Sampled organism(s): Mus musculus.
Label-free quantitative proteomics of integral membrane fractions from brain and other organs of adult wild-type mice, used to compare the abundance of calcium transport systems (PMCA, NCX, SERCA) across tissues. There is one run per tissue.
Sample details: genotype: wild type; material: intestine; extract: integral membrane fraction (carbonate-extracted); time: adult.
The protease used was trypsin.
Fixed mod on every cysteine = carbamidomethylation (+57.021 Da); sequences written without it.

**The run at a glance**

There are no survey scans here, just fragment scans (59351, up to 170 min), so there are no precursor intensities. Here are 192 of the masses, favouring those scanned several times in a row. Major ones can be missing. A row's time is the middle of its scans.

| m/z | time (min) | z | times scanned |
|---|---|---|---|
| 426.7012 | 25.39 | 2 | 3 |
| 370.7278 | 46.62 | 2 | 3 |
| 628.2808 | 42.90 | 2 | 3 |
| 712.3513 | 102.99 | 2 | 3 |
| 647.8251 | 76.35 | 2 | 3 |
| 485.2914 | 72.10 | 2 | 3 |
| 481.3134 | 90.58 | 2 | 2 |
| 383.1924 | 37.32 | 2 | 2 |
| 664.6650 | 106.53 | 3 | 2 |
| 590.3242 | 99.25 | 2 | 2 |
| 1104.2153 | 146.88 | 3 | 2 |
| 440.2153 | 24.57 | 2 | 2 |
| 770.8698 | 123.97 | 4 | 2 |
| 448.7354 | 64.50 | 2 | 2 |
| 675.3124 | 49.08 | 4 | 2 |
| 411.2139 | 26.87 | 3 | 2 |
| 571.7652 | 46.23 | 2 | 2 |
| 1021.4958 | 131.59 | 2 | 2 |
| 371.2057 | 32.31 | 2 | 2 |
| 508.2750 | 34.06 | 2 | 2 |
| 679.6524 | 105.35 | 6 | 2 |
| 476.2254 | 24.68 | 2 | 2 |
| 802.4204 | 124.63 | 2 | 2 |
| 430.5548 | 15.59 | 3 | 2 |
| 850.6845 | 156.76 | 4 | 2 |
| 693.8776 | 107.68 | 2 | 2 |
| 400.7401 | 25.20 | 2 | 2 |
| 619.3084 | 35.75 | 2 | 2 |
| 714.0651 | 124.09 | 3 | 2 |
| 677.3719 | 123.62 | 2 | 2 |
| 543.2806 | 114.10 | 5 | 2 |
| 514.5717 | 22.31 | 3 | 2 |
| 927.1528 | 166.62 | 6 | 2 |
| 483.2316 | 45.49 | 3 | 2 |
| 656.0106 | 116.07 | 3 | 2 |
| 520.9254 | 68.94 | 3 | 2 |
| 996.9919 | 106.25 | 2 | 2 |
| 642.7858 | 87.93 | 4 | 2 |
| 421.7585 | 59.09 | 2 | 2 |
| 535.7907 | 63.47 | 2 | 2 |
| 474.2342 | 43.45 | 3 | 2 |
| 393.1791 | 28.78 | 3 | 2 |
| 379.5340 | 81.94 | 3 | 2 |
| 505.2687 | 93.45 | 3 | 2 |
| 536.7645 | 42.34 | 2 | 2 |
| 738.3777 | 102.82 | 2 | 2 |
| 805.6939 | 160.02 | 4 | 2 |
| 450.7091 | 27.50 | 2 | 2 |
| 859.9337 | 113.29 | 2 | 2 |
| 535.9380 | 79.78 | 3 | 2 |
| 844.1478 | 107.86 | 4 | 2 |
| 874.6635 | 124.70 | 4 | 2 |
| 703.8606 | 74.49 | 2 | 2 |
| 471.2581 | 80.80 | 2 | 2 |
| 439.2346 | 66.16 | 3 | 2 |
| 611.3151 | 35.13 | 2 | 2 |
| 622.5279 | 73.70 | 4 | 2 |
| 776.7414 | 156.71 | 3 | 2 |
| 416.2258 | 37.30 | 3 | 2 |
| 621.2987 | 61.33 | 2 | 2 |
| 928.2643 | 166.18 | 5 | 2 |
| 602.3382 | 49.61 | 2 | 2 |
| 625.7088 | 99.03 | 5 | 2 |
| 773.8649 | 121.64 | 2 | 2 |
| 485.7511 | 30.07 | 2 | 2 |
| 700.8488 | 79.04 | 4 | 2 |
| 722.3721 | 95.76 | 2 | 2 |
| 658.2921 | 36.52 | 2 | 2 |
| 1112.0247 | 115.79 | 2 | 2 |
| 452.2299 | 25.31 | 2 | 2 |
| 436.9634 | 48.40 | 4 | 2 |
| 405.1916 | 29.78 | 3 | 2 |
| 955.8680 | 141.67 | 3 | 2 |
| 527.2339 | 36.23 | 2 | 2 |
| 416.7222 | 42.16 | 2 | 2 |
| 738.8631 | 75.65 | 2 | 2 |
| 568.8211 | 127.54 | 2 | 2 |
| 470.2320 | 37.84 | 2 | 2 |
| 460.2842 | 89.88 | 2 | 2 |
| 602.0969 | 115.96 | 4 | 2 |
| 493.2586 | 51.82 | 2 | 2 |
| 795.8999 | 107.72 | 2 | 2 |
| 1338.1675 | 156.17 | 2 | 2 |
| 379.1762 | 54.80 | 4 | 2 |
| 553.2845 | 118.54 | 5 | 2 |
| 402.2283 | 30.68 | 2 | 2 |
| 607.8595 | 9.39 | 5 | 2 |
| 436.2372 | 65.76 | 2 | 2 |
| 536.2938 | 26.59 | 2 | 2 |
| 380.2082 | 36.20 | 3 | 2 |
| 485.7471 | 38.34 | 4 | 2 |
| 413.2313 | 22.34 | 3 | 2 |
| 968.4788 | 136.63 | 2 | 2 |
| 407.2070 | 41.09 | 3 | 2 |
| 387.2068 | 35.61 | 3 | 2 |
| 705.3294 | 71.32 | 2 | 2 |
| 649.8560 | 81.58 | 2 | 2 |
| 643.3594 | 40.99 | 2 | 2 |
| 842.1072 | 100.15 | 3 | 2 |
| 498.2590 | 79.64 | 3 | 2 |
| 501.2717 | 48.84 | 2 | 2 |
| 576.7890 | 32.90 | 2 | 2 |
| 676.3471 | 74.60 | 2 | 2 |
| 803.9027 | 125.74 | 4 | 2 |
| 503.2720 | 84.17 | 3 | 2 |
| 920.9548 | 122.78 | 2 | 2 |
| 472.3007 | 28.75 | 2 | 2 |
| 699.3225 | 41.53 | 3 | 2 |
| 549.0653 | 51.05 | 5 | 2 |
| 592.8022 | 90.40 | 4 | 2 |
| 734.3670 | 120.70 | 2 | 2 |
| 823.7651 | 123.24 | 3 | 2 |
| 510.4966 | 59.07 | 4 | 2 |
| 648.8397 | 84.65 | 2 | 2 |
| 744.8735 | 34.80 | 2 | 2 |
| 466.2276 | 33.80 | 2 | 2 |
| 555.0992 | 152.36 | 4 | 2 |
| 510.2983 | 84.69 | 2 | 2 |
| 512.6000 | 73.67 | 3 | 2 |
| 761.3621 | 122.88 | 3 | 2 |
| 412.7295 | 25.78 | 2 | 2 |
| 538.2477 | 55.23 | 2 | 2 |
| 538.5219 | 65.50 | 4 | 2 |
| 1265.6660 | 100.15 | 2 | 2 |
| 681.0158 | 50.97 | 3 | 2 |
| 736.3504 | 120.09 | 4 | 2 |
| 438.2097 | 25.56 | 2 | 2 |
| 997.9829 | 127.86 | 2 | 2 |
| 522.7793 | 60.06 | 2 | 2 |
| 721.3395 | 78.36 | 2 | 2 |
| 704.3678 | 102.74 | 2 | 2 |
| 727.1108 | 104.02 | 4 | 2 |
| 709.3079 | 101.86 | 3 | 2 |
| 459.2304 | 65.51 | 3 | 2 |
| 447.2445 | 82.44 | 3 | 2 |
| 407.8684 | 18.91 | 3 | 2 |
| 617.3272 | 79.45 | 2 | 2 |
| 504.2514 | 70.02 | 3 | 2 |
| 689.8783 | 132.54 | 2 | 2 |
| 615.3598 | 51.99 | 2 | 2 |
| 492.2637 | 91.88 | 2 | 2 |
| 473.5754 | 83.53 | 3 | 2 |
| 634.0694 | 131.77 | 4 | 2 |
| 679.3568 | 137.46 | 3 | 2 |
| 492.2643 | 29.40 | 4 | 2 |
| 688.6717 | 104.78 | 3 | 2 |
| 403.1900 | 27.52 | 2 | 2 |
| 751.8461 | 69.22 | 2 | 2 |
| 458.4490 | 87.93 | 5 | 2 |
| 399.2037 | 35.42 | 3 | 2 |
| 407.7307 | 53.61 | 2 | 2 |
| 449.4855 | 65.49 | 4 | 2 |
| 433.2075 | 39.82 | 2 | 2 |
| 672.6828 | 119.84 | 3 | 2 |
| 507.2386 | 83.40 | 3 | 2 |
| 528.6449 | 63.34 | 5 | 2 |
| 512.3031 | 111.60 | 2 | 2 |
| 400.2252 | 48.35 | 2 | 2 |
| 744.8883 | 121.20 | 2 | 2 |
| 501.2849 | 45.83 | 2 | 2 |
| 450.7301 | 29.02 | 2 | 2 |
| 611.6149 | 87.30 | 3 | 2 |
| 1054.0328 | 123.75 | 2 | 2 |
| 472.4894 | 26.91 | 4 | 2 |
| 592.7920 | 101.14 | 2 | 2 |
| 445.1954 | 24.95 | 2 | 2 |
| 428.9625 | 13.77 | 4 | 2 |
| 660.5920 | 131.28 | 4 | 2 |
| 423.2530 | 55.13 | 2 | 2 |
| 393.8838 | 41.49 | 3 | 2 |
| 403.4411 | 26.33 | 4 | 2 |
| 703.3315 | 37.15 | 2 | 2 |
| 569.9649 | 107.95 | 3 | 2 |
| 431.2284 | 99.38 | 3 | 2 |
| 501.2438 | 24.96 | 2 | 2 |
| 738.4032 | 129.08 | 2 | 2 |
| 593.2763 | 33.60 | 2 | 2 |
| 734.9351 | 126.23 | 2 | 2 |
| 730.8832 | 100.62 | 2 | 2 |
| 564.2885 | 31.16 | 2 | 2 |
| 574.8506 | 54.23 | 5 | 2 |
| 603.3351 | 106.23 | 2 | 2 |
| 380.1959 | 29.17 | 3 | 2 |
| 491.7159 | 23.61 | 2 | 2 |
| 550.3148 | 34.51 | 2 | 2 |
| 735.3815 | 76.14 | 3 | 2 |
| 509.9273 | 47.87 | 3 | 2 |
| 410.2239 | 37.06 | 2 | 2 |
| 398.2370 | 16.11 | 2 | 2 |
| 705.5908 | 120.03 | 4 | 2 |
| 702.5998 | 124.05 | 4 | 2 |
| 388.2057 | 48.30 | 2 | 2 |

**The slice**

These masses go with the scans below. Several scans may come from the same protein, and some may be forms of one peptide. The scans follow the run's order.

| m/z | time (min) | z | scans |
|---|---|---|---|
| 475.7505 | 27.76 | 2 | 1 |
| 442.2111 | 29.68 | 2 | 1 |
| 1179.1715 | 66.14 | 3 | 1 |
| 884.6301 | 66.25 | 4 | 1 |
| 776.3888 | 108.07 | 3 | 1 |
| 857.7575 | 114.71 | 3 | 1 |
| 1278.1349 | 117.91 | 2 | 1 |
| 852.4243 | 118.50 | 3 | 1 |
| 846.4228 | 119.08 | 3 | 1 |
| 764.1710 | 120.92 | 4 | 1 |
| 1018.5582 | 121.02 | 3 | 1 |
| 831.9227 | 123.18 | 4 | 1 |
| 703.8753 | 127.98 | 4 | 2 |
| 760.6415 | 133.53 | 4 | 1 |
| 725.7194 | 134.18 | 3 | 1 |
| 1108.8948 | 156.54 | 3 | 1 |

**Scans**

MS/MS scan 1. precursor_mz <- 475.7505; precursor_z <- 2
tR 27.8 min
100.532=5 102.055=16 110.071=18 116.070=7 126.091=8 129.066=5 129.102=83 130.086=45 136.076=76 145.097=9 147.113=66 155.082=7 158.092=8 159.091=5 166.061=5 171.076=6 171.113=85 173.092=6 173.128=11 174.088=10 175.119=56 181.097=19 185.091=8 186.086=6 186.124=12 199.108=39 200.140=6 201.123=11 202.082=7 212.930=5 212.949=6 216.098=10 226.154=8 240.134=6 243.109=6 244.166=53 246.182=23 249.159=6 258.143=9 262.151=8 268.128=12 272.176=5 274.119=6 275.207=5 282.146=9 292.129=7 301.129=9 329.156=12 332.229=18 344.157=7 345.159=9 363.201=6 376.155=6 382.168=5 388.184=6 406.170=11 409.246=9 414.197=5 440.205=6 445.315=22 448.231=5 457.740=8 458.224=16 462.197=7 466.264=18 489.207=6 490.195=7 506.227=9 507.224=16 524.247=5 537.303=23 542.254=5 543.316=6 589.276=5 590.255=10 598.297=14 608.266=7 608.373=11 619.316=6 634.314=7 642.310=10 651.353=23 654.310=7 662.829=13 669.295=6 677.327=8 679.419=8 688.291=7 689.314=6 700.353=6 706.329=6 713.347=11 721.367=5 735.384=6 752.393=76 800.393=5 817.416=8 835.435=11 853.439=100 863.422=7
Matches:
1. PTTNAGYVK [99%]
Fragment annotation: 129.066 internal AG | 129.102 y1-H2O+ | 130.086 y1-NH3+ | 136.076 Imm-Y | 147.113 y1+ | 158.092 internal NA-CO | 171.113 a2+ | 181.097 b2-H2O+ | 186.086 internal NA | 199.108 b2+ | 216.098 internal TN | 243.109 internal NAG | 246.182 y2+ | 282.146 b3-H2O+ | 292.129 internal AGY | 344.157 internal TNAG | 388.184 internal TTNA | 406.170 internal NAGY | 409.246 y3+ | 414.197 b4+ | 466.264 y4+ | 524.247 b6-H2O+ | 537.303 y5+ | 542.254 b6+ | 634.314 y6-NH3+ | 651.353 y6+ | 688.291 b7-NH3+ | 752.393 y7+ | 835.435 y8-H2O+ | 853.439 y8+

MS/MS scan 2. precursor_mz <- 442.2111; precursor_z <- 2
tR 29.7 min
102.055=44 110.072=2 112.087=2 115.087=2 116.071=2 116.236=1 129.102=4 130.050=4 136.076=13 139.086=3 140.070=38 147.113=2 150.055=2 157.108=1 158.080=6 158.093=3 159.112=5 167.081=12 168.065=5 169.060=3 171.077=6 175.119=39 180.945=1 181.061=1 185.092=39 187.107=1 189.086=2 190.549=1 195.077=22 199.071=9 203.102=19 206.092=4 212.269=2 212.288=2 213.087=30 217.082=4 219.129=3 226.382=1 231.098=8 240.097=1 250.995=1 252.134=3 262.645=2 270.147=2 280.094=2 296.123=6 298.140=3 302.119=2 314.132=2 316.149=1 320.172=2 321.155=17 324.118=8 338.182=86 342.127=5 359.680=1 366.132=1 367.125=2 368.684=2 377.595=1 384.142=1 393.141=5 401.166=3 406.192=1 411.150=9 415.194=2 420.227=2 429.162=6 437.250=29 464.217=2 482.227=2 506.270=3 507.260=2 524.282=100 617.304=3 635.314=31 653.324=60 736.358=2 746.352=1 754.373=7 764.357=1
Matches:
1. ETESVYR [99%]
Fragment annotation: 102.055 a1+ | 112.087 Imm-R-NH3 | 136.076 Imm-Y | 157.108 y1-H2O+ | 158.093 y1-NH3+ | 159.112 internal SV-CO | 175.119 y1+ | 187.107 internal SV | 189.086 internal ES-CO | 199.071 internal ES-H2O | 203.102 a2+ | 213.087 b2-H2O+ | 217.082 internal ES | 231.098 b2+ | 262.645 y4++ | 298.140 internal ESV-H2O | 316.149 internal ESV | 320.172 y2-H2O+ | 321.155 y2-NH3+ | 338.182 y2+ | 342.127 b3-H2O+ | 368.684 y6-H2O++ | 420.227 y3-NH3+ | 429.162 b4-H2O+ | 437.250 y3+ | 506.270 y4-H2O+ | 507.260 y4-NH3+ | 524.282 y4+ | 635.314 y5-H2O+ | 653.324 y5+ | 736.358 y6-H2O+ | 754.373 y6+

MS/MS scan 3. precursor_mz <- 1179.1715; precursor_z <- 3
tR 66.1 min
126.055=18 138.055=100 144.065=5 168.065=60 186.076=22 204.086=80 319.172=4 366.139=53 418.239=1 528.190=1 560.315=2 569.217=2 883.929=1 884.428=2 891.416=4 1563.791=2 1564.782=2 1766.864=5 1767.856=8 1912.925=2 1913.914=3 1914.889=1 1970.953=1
Matches:
1. IFQAN(HexNAc5Hex5Fuc1)VSEDAAVGSR [90%]
Fragment annotation: 138.055 HexNAc fragment oxonium | 144.065 HexNAc fragment oxonium | 168.065 HexNAc-2H2O oxonium | 186.076 HexNAc-H2O oxonium | 204.086 HexNAc oxonium | 319.172 y3+ | 366.139 HexHexNAc oxonium | 418.239 y4+ | 528.190 Hex2HexNAc oxonium | 560.315 y6+ | 883.929 Y1++ | 884.428 Y1++ isotope | 891.416 y9+ | 1563.791 Y0+ | 1564.782 Y0+ isotope | 1766.864 Y1+ | 1767.856 Y1+ isotope | 1912.925 Y1+Fuc+ | 1913.914 Y1+Fuc+ isotope

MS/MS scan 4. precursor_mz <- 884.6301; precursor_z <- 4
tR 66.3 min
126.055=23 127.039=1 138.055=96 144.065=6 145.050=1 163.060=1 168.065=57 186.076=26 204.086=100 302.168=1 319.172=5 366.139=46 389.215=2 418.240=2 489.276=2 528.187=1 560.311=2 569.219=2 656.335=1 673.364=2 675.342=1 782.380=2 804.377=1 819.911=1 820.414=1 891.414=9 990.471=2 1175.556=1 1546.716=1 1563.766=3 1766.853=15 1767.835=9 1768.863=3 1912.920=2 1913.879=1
Matches:
1. IFQAN(HexNAc5Hex5Fuc1)VSEDAAVGSR [90%]
Fragment annotation: 138.055 HexNAc fragment oxonium | 144.065 HexNAc fragment oxonium | 168.065 HexNAc-2H2O oxonium | 186.076 HexNAc-H2O oxonium | 204.086 HexNAc oxonium | 319.172 y3+ | 366.139 HexHexNAc oxonium | 389.215 b3+ | 418.240 y4+ | 489.276 y5+ | 528.187 Hex2HexNAc oxonium | 560.311 y6+ | 656.335 b6-NH3+ | 673.364 b6+ | 675.342 y7+ | 782.380 Y0++ | 804.377 y8+ | 891.414 y9+ | 990.471 y10+ | 1175.556 y12+ | 1563.766 Y0+ | 1766.853 Y1+ | 1912.920 Y1+Fuc+

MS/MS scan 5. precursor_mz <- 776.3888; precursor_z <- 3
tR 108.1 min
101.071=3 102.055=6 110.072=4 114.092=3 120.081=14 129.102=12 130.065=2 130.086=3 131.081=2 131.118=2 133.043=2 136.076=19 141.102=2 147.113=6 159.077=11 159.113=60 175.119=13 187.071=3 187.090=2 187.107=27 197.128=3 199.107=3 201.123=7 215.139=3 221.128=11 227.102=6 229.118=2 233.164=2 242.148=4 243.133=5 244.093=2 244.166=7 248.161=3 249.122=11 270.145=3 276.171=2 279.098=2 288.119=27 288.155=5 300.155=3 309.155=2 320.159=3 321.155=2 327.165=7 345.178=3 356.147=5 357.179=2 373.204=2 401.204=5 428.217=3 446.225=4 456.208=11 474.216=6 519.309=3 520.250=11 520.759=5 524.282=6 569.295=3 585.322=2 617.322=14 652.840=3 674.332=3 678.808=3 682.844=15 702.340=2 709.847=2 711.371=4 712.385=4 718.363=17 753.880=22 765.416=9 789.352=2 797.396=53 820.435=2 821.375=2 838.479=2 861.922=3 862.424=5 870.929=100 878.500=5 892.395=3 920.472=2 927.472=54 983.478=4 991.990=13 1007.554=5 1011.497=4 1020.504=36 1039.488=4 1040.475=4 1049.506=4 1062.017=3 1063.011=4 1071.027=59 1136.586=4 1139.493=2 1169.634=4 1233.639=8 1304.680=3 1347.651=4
Matches:
1. SVTGEIFSAAPLDRETESVYR [99%]
Fragment annotation: 102.055 Imm-E | 120.081 Imm-F | 131.081 internal TG-CO | 136.076 Imm-Y | 159.077 internal TG | 159.113 a2+ | 175.119 y1+ | 187.071 internal GE | 187.107 b2+ | 201.123 internal VT | 215.139 internal EI-CO | 229.118 internal LD | 243.133 internal EI | 270.145 b3-H2O+ | 288.119 internal TGE | 288.155 b3+ | 300.155 internal GEI | 321.155 y2-NH3+ | 327.165 y5++ | 345.178 b4+ | 401.204 internal TGEI | 446.225 a5+ | 456.208 b5-H2O+ | 474.216 b5+ | 524.282 y4+ | 569.295 b6-H2O+ | 674.332 y11-NH3++ | 682.844 y11++ | 709.847 y12-NH3++ | 718.363 y12++ | 753.880 y13++ | 797.396 y14++ | 861.922 y15-H2O++ | 862.424 y15-NH3++ | 870.929 y15++ | 927.472 y16++ | 983.478 y17-NH3++ | 991.990 y17++ | 1011.497 y18-H2O++ | 1020.504 y18++ | 1062.017 y19-H2O++ | 1071.027 y19++ | 1347.651 y11-NH3+

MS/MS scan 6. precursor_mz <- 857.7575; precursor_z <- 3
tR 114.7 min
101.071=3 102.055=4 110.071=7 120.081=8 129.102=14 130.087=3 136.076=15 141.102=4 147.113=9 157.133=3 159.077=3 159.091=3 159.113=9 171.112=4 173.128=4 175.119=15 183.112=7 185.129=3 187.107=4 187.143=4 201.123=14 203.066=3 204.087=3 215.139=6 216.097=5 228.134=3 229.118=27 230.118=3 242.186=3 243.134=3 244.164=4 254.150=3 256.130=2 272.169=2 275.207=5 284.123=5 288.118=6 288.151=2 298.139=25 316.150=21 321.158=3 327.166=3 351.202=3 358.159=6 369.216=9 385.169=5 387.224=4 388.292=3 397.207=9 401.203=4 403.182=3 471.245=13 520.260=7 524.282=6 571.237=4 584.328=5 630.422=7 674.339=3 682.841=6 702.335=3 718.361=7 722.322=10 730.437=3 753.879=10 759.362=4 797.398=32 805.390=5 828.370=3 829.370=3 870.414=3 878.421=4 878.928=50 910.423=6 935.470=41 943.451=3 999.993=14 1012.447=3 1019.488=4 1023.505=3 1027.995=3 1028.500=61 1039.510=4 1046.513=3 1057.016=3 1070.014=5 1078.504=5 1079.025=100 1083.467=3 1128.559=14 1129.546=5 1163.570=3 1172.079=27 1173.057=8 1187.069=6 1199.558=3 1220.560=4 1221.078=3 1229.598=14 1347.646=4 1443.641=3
Matches: unassigned

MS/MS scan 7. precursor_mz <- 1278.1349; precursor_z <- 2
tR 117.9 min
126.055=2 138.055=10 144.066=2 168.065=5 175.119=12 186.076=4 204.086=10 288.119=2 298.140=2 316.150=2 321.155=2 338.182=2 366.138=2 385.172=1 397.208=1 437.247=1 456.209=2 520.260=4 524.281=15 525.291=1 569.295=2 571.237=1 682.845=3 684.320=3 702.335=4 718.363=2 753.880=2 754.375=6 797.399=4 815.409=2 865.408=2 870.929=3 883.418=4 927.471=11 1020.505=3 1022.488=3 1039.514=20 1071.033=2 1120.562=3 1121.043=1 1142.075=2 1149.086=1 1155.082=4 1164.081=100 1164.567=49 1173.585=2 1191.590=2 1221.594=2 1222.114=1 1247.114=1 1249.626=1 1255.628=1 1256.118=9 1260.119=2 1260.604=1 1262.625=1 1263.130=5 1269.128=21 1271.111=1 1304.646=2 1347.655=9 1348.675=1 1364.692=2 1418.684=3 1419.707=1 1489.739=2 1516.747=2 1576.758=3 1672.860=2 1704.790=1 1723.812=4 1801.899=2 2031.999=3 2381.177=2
Against scan 5, the neutral mass is about 228.11 Da heavier. Shared peaks include scan 5's y11++, y12++, y13++, y14++, y15++, y16++, y18++ and y19++. Shifted by that mass: scan 5's b5+ to 702.335 (b7+ here).
Matches:
1. IDSVTGEIFSAAPLDRETESVYR [99%]
Fragment annotation: 175.119 y1+ | 288.119 internal TGE | 298.140 b3-H2O+ | 316.150 b3+ | 321.155 y2-NH3+ | 338.182 y2+ | 397.208 b4-H2O+ | 437.247 y3+ | 524.281 y4+ | 682.845 y11++ | 684.320 b7-H2O+ | 702.335 b7+ | 718.363 y12++ | 753.880 y13++ | 754.375 y6+ | 797.399 y14++ | 815.409 b8+ | 865.408 y7-H2O+ | 870.929 y15++ | 883.418 y7+ | 927.471 y16++ | 1020.505 y18++ | 1022.488 y8-NH3+ | 1039.514 y8+ | 1071.033 y19++ | 1120.562 b11+ | 1155.082 y21-H2O++ | 1164.081 y21++ | 1173.585 b12-H2O+ | 1191.590 b12+ | 1221.594 y22++ | 1249.626 y10-H2O+ | 1269.128 parent-H2O++ | 1347.655 y11-NH3+ | 1364.692 y11+ | 1418.684 y12-NH3+ | 1489.739 y13-NH3+ | 1516.747 b15+ | 1576.758 y14-NH3+ | 1672.860 b16+ | 1723.812 y15-NH3+ | 1801.899 b17+ | 2031.999 b19+ | 2381.177 b22+

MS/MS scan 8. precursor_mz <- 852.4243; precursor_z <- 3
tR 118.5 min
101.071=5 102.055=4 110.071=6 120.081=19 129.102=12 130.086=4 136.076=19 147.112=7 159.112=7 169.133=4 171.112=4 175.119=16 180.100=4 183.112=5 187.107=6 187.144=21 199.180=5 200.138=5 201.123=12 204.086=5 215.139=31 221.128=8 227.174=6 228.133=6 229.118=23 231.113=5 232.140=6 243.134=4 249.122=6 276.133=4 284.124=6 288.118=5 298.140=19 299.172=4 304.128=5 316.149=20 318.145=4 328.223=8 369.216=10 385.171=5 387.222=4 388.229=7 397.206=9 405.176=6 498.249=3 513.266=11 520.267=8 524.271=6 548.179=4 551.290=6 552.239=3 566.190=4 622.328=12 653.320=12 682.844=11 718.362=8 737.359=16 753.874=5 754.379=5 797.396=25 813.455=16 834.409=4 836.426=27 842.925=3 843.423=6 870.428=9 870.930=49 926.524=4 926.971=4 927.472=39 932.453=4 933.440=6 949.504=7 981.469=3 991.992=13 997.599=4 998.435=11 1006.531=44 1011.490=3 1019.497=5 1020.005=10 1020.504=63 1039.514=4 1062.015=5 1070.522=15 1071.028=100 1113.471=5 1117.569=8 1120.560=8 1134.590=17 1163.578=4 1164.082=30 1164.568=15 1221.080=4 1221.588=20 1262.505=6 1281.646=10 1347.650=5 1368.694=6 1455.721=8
The same neutral mass as scan 7, at another charge. The peaks in common include that scan's y13++, y14++, y15++, y16++, y18++, y19++, y21++ and y22++.
Matches:
1. IDSVTGEIFSAAPLDRETESVYR [99%]
Fragment annotation: 102.055 Imm-E | 120.081 Imm-F | 136.076 Imm-Y | 159.112 internal SV-CO | 175.119 y1+ | 187.107 internal SV | 201.123 a2+ | 215.139 internal EI-CO | 229.118 b2+ | 243.134 internal EI | 288.118 internal TGE | 298.140 b3-H2O+ | 316.149 b3+ | 397.206 b4-H2O+ | 520.267 y8++ | 653.320 y5+ | 682.844 y11++ | 718.362 y12++ | 753.874 y13++ | 754.379 y6+ | 797.396 y14++ | 870.930 y15++ | 927.472 y16++ | 991.992 y17++ | 1011.490 y18-H2O++ | 1020.504 y18++ | 1039.514 y8+ | 1062.015 y19-H2O++ | 1071.028 y19++ | 1120.560 b11+ | 1164.082 y21++ | 1221.588 y22++ | 1347.650 y11-NH3+

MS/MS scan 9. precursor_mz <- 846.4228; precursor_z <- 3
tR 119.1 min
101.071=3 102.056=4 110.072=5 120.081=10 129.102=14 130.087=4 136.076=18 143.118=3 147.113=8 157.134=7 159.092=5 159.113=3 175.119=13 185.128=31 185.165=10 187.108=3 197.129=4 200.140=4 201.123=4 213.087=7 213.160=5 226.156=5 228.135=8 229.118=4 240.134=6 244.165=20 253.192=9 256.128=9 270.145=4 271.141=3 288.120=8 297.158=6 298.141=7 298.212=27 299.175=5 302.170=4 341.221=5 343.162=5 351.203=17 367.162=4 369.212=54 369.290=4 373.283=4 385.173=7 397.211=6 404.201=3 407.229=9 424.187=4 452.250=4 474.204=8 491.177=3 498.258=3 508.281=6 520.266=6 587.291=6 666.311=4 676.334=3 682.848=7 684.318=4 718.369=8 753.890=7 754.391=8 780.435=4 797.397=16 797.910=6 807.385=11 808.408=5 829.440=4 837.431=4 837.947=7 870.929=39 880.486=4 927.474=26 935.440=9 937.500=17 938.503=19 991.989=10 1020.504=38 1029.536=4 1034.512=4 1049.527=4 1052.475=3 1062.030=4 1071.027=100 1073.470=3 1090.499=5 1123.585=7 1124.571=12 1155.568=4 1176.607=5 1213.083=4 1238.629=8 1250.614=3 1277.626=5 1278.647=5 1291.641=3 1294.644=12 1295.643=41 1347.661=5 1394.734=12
Against scan 8, the neutral mass is about 18.00 Da lighter. Recurring here: that scan's y11++, y12++, y13++, y15++, y16++, y17++, y18++ and y19++. Moved by the same mass: that scan's b3+ to 298.141.
Matches:
1. IDS(-h2o)VTGEIFSAAPLDRETESVYR [70%]
2. ID(-h2o)SVTGEIFSAAPLDRETESVYR [15%]
The peaks do not settle the modification site.
Fragment annotation for the leading candidate: 102.056 Imm-E | 120.081 Imm-F | 136.076 Imm-Y | 175.119 y1+ | 201.123 a2+ | 229.118 b2+ | 240.134 internal AAP | 270.145 a3+ | 288.120 internal TGE | 298.141 b3+ | 369.212 a4+ | 385.173 internal DS(-h2o)VT | 397.211 b4+ | 498.258 b5+ | 520.266 y8++ | 666.311 b7-H2O+ | 682.848 y11++ | 684.318 b7+ | 718.369 y12++ | 753.890 y13++ | 754.391 y13++ isotope | 797.397 b8+ | 870.929 y15++ | 927.474 y16++ | 991.989 y17++ | 1020.504 y18++ | 1062.030 y19-H2O++ | 1071.027 y19++ | 1155.568 b12-H2O+ | 1250.614 y10-NH3+ | 1347.661 y11-NH3+

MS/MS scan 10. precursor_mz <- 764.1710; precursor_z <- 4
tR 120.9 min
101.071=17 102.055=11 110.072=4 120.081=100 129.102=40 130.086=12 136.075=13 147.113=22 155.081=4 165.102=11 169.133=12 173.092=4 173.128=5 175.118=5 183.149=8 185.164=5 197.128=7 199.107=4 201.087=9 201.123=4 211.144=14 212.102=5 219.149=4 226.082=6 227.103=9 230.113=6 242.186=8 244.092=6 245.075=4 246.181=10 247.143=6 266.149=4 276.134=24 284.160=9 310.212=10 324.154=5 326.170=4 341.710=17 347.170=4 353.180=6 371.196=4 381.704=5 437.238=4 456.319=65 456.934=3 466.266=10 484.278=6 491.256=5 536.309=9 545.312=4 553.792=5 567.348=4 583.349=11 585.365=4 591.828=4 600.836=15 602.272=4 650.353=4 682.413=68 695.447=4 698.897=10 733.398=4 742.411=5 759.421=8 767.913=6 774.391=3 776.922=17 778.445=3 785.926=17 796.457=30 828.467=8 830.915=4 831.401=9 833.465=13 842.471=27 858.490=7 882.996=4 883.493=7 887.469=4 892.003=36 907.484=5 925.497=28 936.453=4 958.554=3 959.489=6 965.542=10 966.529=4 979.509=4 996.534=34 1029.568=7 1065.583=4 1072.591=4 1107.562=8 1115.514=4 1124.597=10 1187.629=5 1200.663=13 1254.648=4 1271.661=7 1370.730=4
Matches:
1. IKKPLDFETQPVSSIVFQAENPEPLVK [99%]
Fragment annotation: 101.071 Imm-Q | 102.055 Imm-E | 120.081 Imm-F | 129.102 y1-H2O+ | 130.086 y1-NH3+ | 147.113 y1+ | 169.133 internal PV-CO | 173.092 internal AE-CO | 173.128 internal SI-CO | 183.149 internal PL-CO | 197.128 internal PV | 199.107 internal PE-CO | 201.087 internal AE | 201.123 internal SI | 211.144 internal PL | 212.102 internal NP | 219.149 internal VF-CO | 226.082 internal EN-H2O | 227.103 internal PE | 230.113 internal TQ | 242.186 b2+ | 244.092 internal EN | 246.181 y2+ | 247.143 internal VF | 266.149 internal PVS-H2O | 276.134 internal FQ | 284.160 internal PVS | 310.212 internal PLV | 324.154 internal PEP | 326.170 internal PLD | 341.710 y6++ | 347.170 internal FQA | 437.238 internal PEPL | 456.319 y4+ | 466.266 b12+++ | 484.278 internal PVSSI | 536.309 internal PEPLV | 553.792 y10-H2O++ | 567.348 y5-H2O+ | 583.349 internal PVSSIV | 585.365 y5+ | 591.828 b10-H2O++ | 600.836 b10++ | 682.413 y6+ | 695.447 b6+ | 698.897 b12++ | 733.398 b13-H2O++ | 742.411 b13++ | 776.922 b14-H2O++ | 778.445 y7-H2O+ | 785.926 b14++ | 796.457 y7+ | 833.465 b15-H2O++ | 842.471 b15++ | 882.996 b16-H2O++ | 883.493 b16-NH3++ | 892.003 b16++ | 907.484 y8-H2O+ | 925.497 y8+ | 965.542 b17++ | 979.509 y9-NH3+ | 996.534 y9+ | 1029.568 b18++ | 1107.562 y10-NH3+ | 1124.597 y10+ | 1200.663 b10+ | 1254.648 y11-NH3+ | 1271.661 y11+ | 1370.730 y12+

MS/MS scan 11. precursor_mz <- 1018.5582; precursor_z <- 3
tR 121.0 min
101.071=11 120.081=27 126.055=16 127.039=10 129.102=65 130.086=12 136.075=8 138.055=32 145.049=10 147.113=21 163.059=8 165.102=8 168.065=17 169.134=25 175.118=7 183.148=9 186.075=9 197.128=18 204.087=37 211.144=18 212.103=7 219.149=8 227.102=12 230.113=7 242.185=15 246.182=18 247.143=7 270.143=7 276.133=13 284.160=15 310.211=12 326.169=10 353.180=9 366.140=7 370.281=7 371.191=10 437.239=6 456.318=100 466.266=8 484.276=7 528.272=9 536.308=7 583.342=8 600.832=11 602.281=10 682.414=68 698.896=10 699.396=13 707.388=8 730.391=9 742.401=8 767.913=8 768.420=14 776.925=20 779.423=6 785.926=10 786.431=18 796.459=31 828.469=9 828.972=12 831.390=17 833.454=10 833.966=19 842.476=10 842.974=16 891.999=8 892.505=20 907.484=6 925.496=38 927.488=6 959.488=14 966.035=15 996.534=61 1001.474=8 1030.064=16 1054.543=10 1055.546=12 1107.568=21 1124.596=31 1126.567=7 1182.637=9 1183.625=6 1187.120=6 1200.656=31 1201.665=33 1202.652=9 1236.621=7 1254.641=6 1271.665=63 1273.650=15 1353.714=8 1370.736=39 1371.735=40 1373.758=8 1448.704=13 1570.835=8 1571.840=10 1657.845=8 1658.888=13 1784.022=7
The same neutral mass as scan 10, at another charge and at about the same time. Shared peaks include that scan's y4+, y6+, y7+, y8+, y9+, y10+, y11+ and y12+.
Matches:
1. IKKPLDFETQPVSSIVFQAENPEPLVK [99%]
Fragment annotation: 101.071 Imm-Q | 120.081 Imm-F | 129.102 y1-H2O+ | 130.086 y1-NH3+ | 147.113 y1+ | 169.134 internal PV-CO | 183.148 internal PL-CO | 197.128 internal PV | 211.144 internal PL | 212.103 internal NP | 219.149 internal VF-CO | 227.102 internal PE | 230.113 internal TQ | 242.185 b2+ | 246.182 y2+ | 247.143 internal VF | 276.133 internal FQ | 284.160 internal PVS | 310.211 internal PLV | 326.169 internal PLD | 370.281 b3+ | 371.191 internal PVSS | 437.239 internal PEPL | 456.318 y4+ | 484.276 internal PVSSI | 536.308 internal PEPLV | 583.342 internal PVSSIV | 600.832 b10++ | 602.281 internal PLDFE | 682.414 y6+ | 698.896 b12++ | 699.396 b12++ isotope | 742.401 b13++ | 776.925 b14-H2O++ | 779.423 y7-NH3+ | 785.926 b14++ | 786.431 b14++ isotope | 796.459 y7+ | 833.454 b15-H2O++ | 833.966 b15-NH3++ | 842.476 b15++ | 842.974 b15++ isotope | 891.999 b16++ | 907.484 y8-H2O+ | 925.496 y8+ | 927.488 y17++ | 996.534 y9+ | 1107.568 y10-NH3+ | 1124.596 y10+ | 1182.637 b10-H2O+ | 1183.625 b10-NH3+ | 1200.656 b10+ | 1201.665 b10+ isotope | 1254.641 y11-NH3+ | 1271.665 y11+ | 1353.714 y12-NH3+ | 1370.736 y12+ | 1371.735 y12+ isotope | 1570.835 b14+ | 1571.840 b14+ isotope

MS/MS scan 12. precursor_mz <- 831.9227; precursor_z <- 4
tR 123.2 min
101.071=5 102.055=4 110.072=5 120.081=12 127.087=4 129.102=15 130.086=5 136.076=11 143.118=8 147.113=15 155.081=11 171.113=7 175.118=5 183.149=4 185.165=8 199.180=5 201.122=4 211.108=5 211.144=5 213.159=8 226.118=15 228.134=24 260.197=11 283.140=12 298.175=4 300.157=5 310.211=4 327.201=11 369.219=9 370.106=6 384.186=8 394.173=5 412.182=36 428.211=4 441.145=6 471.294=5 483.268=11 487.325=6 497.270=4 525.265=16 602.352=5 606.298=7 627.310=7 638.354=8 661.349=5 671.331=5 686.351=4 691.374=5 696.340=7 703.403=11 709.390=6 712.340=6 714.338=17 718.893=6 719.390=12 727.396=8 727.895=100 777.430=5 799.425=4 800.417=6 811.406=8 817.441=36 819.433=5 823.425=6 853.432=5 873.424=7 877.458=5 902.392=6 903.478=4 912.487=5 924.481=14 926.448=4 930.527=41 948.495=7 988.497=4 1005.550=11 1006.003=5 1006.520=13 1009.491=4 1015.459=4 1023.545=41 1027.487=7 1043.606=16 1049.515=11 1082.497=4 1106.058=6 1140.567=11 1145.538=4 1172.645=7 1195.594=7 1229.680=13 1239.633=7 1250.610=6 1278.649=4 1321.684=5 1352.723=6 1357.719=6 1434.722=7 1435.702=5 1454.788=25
Matches:
1. VQVVATEVGGSSLSSTADFHLVLTDVNDNPPR [99%]
Fragment annotation: 101.071 Imm-Q | 102.055 Imm-E | 110.072 Imm-H | 120.081 Imm-F | 175.118 y1+ | 211.108 b2-NH3+ | 228.134 b2+ | 327.201 b3+ | 369.219 y3+ | 483.268 y4+ | 497.270 y13+++ | 709.390 b7-H2O+ | 712.340 y6+ | 727.396 b7+ | 811.406 y7+ | 926.448 y8+ | 1006.003 y18++ | 1027.487 y9+ | 1049.515 y19++ | 1106.058 y20++ | 1140.567 y10+ | 1239.633 y11+ | 1352.723 y12+

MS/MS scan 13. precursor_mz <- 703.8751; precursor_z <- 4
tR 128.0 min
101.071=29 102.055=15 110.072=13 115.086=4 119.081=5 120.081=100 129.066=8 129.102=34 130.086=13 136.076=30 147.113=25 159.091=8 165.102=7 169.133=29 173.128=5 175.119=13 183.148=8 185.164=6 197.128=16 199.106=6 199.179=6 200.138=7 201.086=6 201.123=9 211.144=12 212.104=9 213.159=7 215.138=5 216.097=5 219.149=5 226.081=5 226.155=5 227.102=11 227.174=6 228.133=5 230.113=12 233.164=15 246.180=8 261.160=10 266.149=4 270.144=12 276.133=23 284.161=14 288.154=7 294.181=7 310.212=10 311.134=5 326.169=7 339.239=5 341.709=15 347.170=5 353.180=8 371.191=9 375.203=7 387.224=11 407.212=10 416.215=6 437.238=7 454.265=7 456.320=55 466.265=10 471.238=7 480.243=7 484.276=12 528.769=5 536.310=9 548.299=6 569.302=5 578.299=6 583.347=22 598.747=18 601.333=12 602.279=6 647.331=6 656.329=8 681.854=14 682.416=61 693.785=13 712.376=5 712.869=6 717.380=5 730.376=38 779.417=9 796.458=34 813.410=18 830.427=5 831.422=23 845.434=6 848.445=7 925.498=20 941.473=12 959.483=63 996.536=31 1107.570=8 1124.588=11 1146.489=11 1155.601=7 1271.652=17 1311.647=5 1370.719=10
Against scan 11, the neutral mass is about 241.18 Da lighter. The peaks in common include scan 11's y4+, y6+, y7+, y8+, y9+, y10+, y11+ and y12+. Moved by the same mass, divided by the ion's charge: that scan's b10+ to 959.483 (b8+ here), b10++ to 480.243 (b8++ here), b12++ to 578.299 (b10++ here).
Matches:
1. KPLDFETQPVSSIVFQAENPEPLVK [99%]
Fragment annotation: 101.071 Imm-Q | 102.055 Imm-E | 120.081 Imm-F | 129.102 y1-H2O+ | 130.086 y1-NH3+ | 147.113 y1+ | 169.133 internal PV-CO | 173.128 internal SI-CO | 183.148 internal PL-CO | 185.164 internal IV-CO | 197.128 internal PV | 199.106 internal PE-CO | 201.086 internal AE | 201.123 internal SI | 211.144 internal PL | 212.104 internal NP | 213.159 internal IV | 226.155 b2+ | 227.102 internal PE | 230.113 internal TQ | 246.180 y2+ | 266.149 internal PVS-H2O | 270.144 internal SSI-H2O | 276.133 internal FQ | 284.161 internal PVS | 288.154 internal SSI | 310.212 internal PLV | 326.169 internal PLD | 339.239 b3+ | 341.709 y6++ | 347.170 internal FQA | 371.191 internal PVSS | 375.203 internal VFQ | 387.224 internal VSSI | 407.212 b7-H2O++ | 416.215 b7++ | 437.238 b4-NH3+ | 454.265 b4+ | 456.320 y4+ | 471.238 b8-H2O++ | 480.243 b8++ | 484.276 internal PVSSI | 528.769 b9++ | 536.310 internal PEPLV | 569.302 b10-H2O++ | 578.299 b10++ | 583.347 internal PVSSIV | 601.333 b5+ | 602.279 internal PLDFE | 656.329 b12-H2O++ | 682.416 y6+ | 712.869 b13-H2O++ | 730.376 b6+ | 796.458 y7+ | 813.410 b7-H2O+ | 831.422 b7+ | 925.498 y8+ | 941.473 b8-H2O+ | 959.483 b8+ | 996.536 y9+ | 1107.570 y10-NH3+ | 1124.588 y10+ | 1155.601 b10+ | 1271.652 y11+ | 1311.647 b12-H2O+ | 1370.719 y12+

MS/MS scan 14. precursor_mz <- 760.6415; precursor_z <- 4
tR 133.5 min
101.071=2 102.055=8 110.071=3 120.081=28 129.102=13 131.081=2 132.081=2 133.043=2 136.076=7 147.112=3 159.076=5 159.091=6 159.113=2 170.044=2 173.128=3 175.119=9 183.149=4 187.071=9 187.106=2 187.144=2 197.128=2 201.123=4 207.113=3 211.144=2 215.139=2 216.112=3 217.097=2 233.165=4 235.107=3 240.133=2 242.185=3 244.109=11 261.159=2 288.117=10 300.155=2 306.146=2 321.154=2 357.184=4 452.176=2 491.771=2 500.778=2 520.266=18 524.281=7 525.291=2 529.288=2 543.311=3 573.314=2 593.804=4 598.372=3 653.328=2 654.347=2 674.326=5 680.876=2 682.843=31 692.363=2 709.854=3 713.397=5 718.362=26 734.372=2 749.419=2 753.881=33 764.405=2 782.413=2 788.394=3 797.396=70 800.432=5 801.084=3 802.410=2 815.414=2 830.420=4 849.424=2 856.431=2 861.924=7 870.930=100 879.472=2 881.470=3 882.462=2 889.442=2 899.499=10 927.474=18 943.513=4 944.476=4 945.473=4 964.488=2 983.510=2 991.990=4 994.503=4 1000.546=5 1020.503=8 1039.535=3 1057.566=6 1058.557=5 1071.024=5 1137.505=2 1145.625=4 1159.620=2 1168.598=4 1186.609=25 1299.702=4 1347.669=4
Against scan 7, the neutral mass is about 484.28 Da heavier. Shared peaks include that scan's y11++, y12++, y13++, y14++, y15++, y16++, y18++ and y19++. Shifted by that mass: scan 7's b3+ to 800.432 (b7+ here), b7+ to 1186.609 (b11+ here), b8+ to 1299.702 (b12+ here).
Matches:
1. GWLKIDSVTGEIFSAAPLDRETESVYR [99%]
Fragment annotation: 102.055 Imm-E | 120.081 Imm-F | 131.081 internal TG-CO | 136.076 Imm-Y | 159.076 internal TG | 159.091 Imm-W | 159.113 internal SV-CO | 173.128 internal VT-CO | 175.119 y1+ | 183.149 internal PL-CO | 187.071 internal GE | 187.106 internal SV | 201.123 internal VT | 207.113 internal FS-CO | 211.144 internal PL | 216.112 a2+ | 217.097 internal FS-H2O | 233.165 internal IF-CO | 235.107 internal FS | 240.133 internal AAP | 242.185 internal LK | 244.109 b2+ | 261.159 internal IF | 288.117 internal TGE | 300.155 internal GEI | 306.146 internal FSA | 321.154 y2-NH3+ | 491.771 b9-H2O++ | 500.778 b9++ | 520.266 y8++ | 524.281 y4+ | 529.288 b10++ | 593.804 b11++ | 598.372 b5+ | 653.328 y5+ | 674.326 y11-NH3++ | 682.843 y11++ | 709.854 y12-NH3++ | 713.397 b6+ | 718.362 y12++ | 753.881 y13++ | 782.413 b7-H2O+ | 788.394 y14-H2O++ | 797.396 y14++ | 800.432 b7+ | 861.924 y15-H2O++ | 870.930 y15++ | 882.462 b8-NH3+ | 899.499 b8+ | 927.474 y16++ | 943.513 b18++ | 983.510 b9-NH3+ | 991.990 y17++ | 1000.546 b9+ | 1020.503 y18++ | 1057.566 b10+ | 1071.024 y19++ | 1137.505 y9-NH3+ | 1168.598 b11-H2O+ | 1186.609 b11+ | 1299.702 b12+

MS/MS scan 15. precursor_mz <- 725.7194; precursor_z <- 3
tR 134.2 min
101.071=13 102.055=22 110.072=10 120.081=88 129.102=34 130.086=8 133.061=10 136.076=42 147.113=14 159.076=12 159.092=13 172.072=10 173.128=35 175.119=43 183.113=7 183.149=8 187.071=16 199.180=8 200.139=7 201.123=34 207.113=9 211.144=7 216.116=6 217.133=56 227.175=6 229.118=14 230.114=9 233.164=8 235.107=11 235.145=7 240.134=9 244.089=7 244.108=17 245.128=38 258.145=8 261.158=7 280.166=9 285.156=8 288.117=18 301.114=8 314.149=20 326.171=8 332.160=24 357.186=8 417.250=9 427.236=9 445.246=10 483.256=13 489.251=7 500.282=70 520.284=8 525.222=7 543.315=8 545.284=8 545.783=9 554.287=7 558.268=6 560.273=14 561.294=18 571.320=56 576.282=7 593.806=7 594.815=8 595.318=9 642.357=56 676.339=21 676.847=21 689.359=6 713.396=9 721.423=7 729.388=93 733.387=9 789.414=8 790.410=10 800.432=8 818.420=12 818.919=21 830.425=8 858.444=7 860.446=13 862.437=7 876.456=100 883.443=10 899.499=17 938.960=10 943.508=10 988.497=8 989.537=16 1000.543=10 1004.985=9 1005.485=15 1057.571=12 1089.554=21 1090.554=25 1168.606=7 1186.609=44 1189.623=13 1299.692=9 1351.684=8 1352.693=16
Against scan 14, the neutral mass is about 864.40 Da lighter. The peaks in common include scan 14's b8+, b9+, b10+, b11+, b11++, b12+, b18++ and y1+.
Matches:
1. GWLKIDSVTGEIFSAAPLDR [99%]
Fragment annotation: 102.055 Imm-E | 120.081 Imm-F | 159.076 internal TG | 159.092 Imm-W | 175.119 y1+ | 183.149 internal PL-CO | 187.071 internal GE | 207.113 internal FS-CO | 211.144 internal PL | 216.116 a2+ | 229.118 internal ID | 230.114 internal SAA | 233.164 internal IF-CO | 235.107 internal FS | 240.134 internal AAP | 244.108 b2+ | 258.145 internal VTG | 261.158 internal IF | 288.117 internal TGE | 326.171 internal PLD | 483.256 y4-NH3+ | 500.282 y4+ | 520.284 b10-H2O++ | 571.320 y5+ | 593.806 b11++ | 642.357 y6+ | 713.396 b6+ | 729.388 y7+ | 800.432 b7+ | 858.444 y8-H2O+ | 876.456 y8+ | 899.499 b8+ | 943.508 b18++ | 989.537 y9+ | 1000.543 b9+ | 1057.571 b10+ | 1168.606 b11-H2O+ | 1186.609 b11+ | 1299.692 b12+
Probably mixed in: LSPFPFSIDQEGNIYVTQALDREEK (4+, m/z 724.86): 147.113 y1+ | 201.123 b2+ | 445.246 b4+ | 789.414 y6+ | 860.446 y7+ | 1089.554 y9+ | 1351.684 y11+

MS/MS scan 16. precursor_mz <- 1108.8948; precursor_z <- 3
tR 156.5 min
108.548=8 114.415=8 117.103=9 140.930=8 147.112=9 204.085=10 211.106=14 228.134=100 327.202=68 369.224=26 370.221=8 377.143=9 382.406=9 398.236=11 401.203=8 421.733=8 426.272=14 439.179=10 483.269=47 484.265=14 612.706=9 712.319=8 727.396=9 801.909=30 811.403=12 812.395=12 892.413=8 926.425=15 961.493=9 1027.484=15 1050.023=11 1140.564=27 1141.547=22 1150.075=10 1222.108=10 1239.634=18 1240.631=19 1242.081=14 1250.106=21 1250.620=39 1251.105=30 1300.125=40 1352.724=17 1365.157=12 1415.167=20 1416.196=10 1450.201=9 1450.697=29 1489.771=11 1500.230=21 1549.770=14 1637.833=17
Same neutral mass as scan 12, at another charge, but 33 min later. The peaks in common include scan 12's b7+, y3+, y4+, y7+, y9+, y10+, y11+ and y12+.
Matches:
1. VQVVATEVGGSSLSSTADFHLVLTDVNDNPPR [90%]
Fragment annotation: 211.106 b2-NH3+ | 228.134 b2+ | 327.202 b3+ | 369.224 y3+ | 398.236 internal QVVA | 401.203 internal VATE | 426.272 b4+ | 483.269 y4+ | 727.396 b7+ | 811.403 y7+ | 926.425 y8+ | 1027.484 y9+ | 1140.564 y10+ | 1239.634 y11+ | 1240.631 y11+ isotope | 1250.106 y24++ | 1352.724 y12+ | 1450.201 y28++ | 1450.697 y28++ isotope | 1489.771 y13+

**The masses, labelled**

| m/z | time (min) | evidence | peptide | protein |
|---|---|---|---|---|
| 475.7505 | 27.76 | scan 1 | PTTNAGYVK | Cdh17 |
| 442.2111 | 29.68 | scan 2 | ETESVYR | Cdh17 |
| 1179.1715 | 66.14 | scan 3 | IFQAN(HexNAc5Hex5Fuc1)VSEDAAVGSR | Cdh17 |
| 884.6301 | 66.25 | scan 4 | IFQAN(HexNAc5Hex5Fuc1)VSEDAAVGSR | Cdh17 |
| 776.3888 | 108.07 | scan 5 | SVTGEIFSAAPLDRETESVYR | Cdh17 |
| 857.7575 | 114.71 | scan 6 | unlabelled | - |
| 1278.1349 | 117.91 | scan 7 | IDSVTGEIFSAAPLDRETESVYR | Cdh17 |
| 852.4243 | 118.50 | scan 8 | IDSVTGEIFSAAPLDRETESVYR | Cdh17 |
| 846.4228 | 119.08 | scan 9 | IDS(-h2o)VTGEIFSAAPLDRETESVYR (site uncertain) | Cdh17 |
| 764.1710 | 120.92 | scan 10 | IKKPLDFETQPVSSIVFQAENPEPLVK | Cdh17 |
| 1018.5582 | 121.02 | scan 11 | IKKPLDFETQPVSSIVFQAENPEPLVK | Cdh17 |
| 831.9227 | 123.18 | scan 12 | VQVVATEVGGSSLSSTADFHLVLTDVNDNPPR | Cdh17 |
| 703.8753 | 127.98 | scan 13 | KPLDFETQPVSSIVFQAENPEPLVK | Cdh17 |
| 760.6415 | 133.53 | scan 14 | GWLKIDSVTGEIFSAAPLDRETESVYR | Cdh17 |
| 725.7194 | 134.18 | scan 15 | GWLKIDSVTGEIFSAAPLDR | Cdh17 |
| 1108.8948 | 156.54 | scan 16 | VQVVATEVGGSSLSSTADFHLVLTDVNDNPPR | Cdh17 |

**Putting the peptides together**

- Scans 1, 2, 3, 4, 5, 7, 8, 9, 10, 11, 12, 13, 14, 15 and 16: 10 peptides of Cadherin-17 (Cdh17, Q9R100). These scans cover residues 505-540, 569-583 and 607-665 of its 827 residues.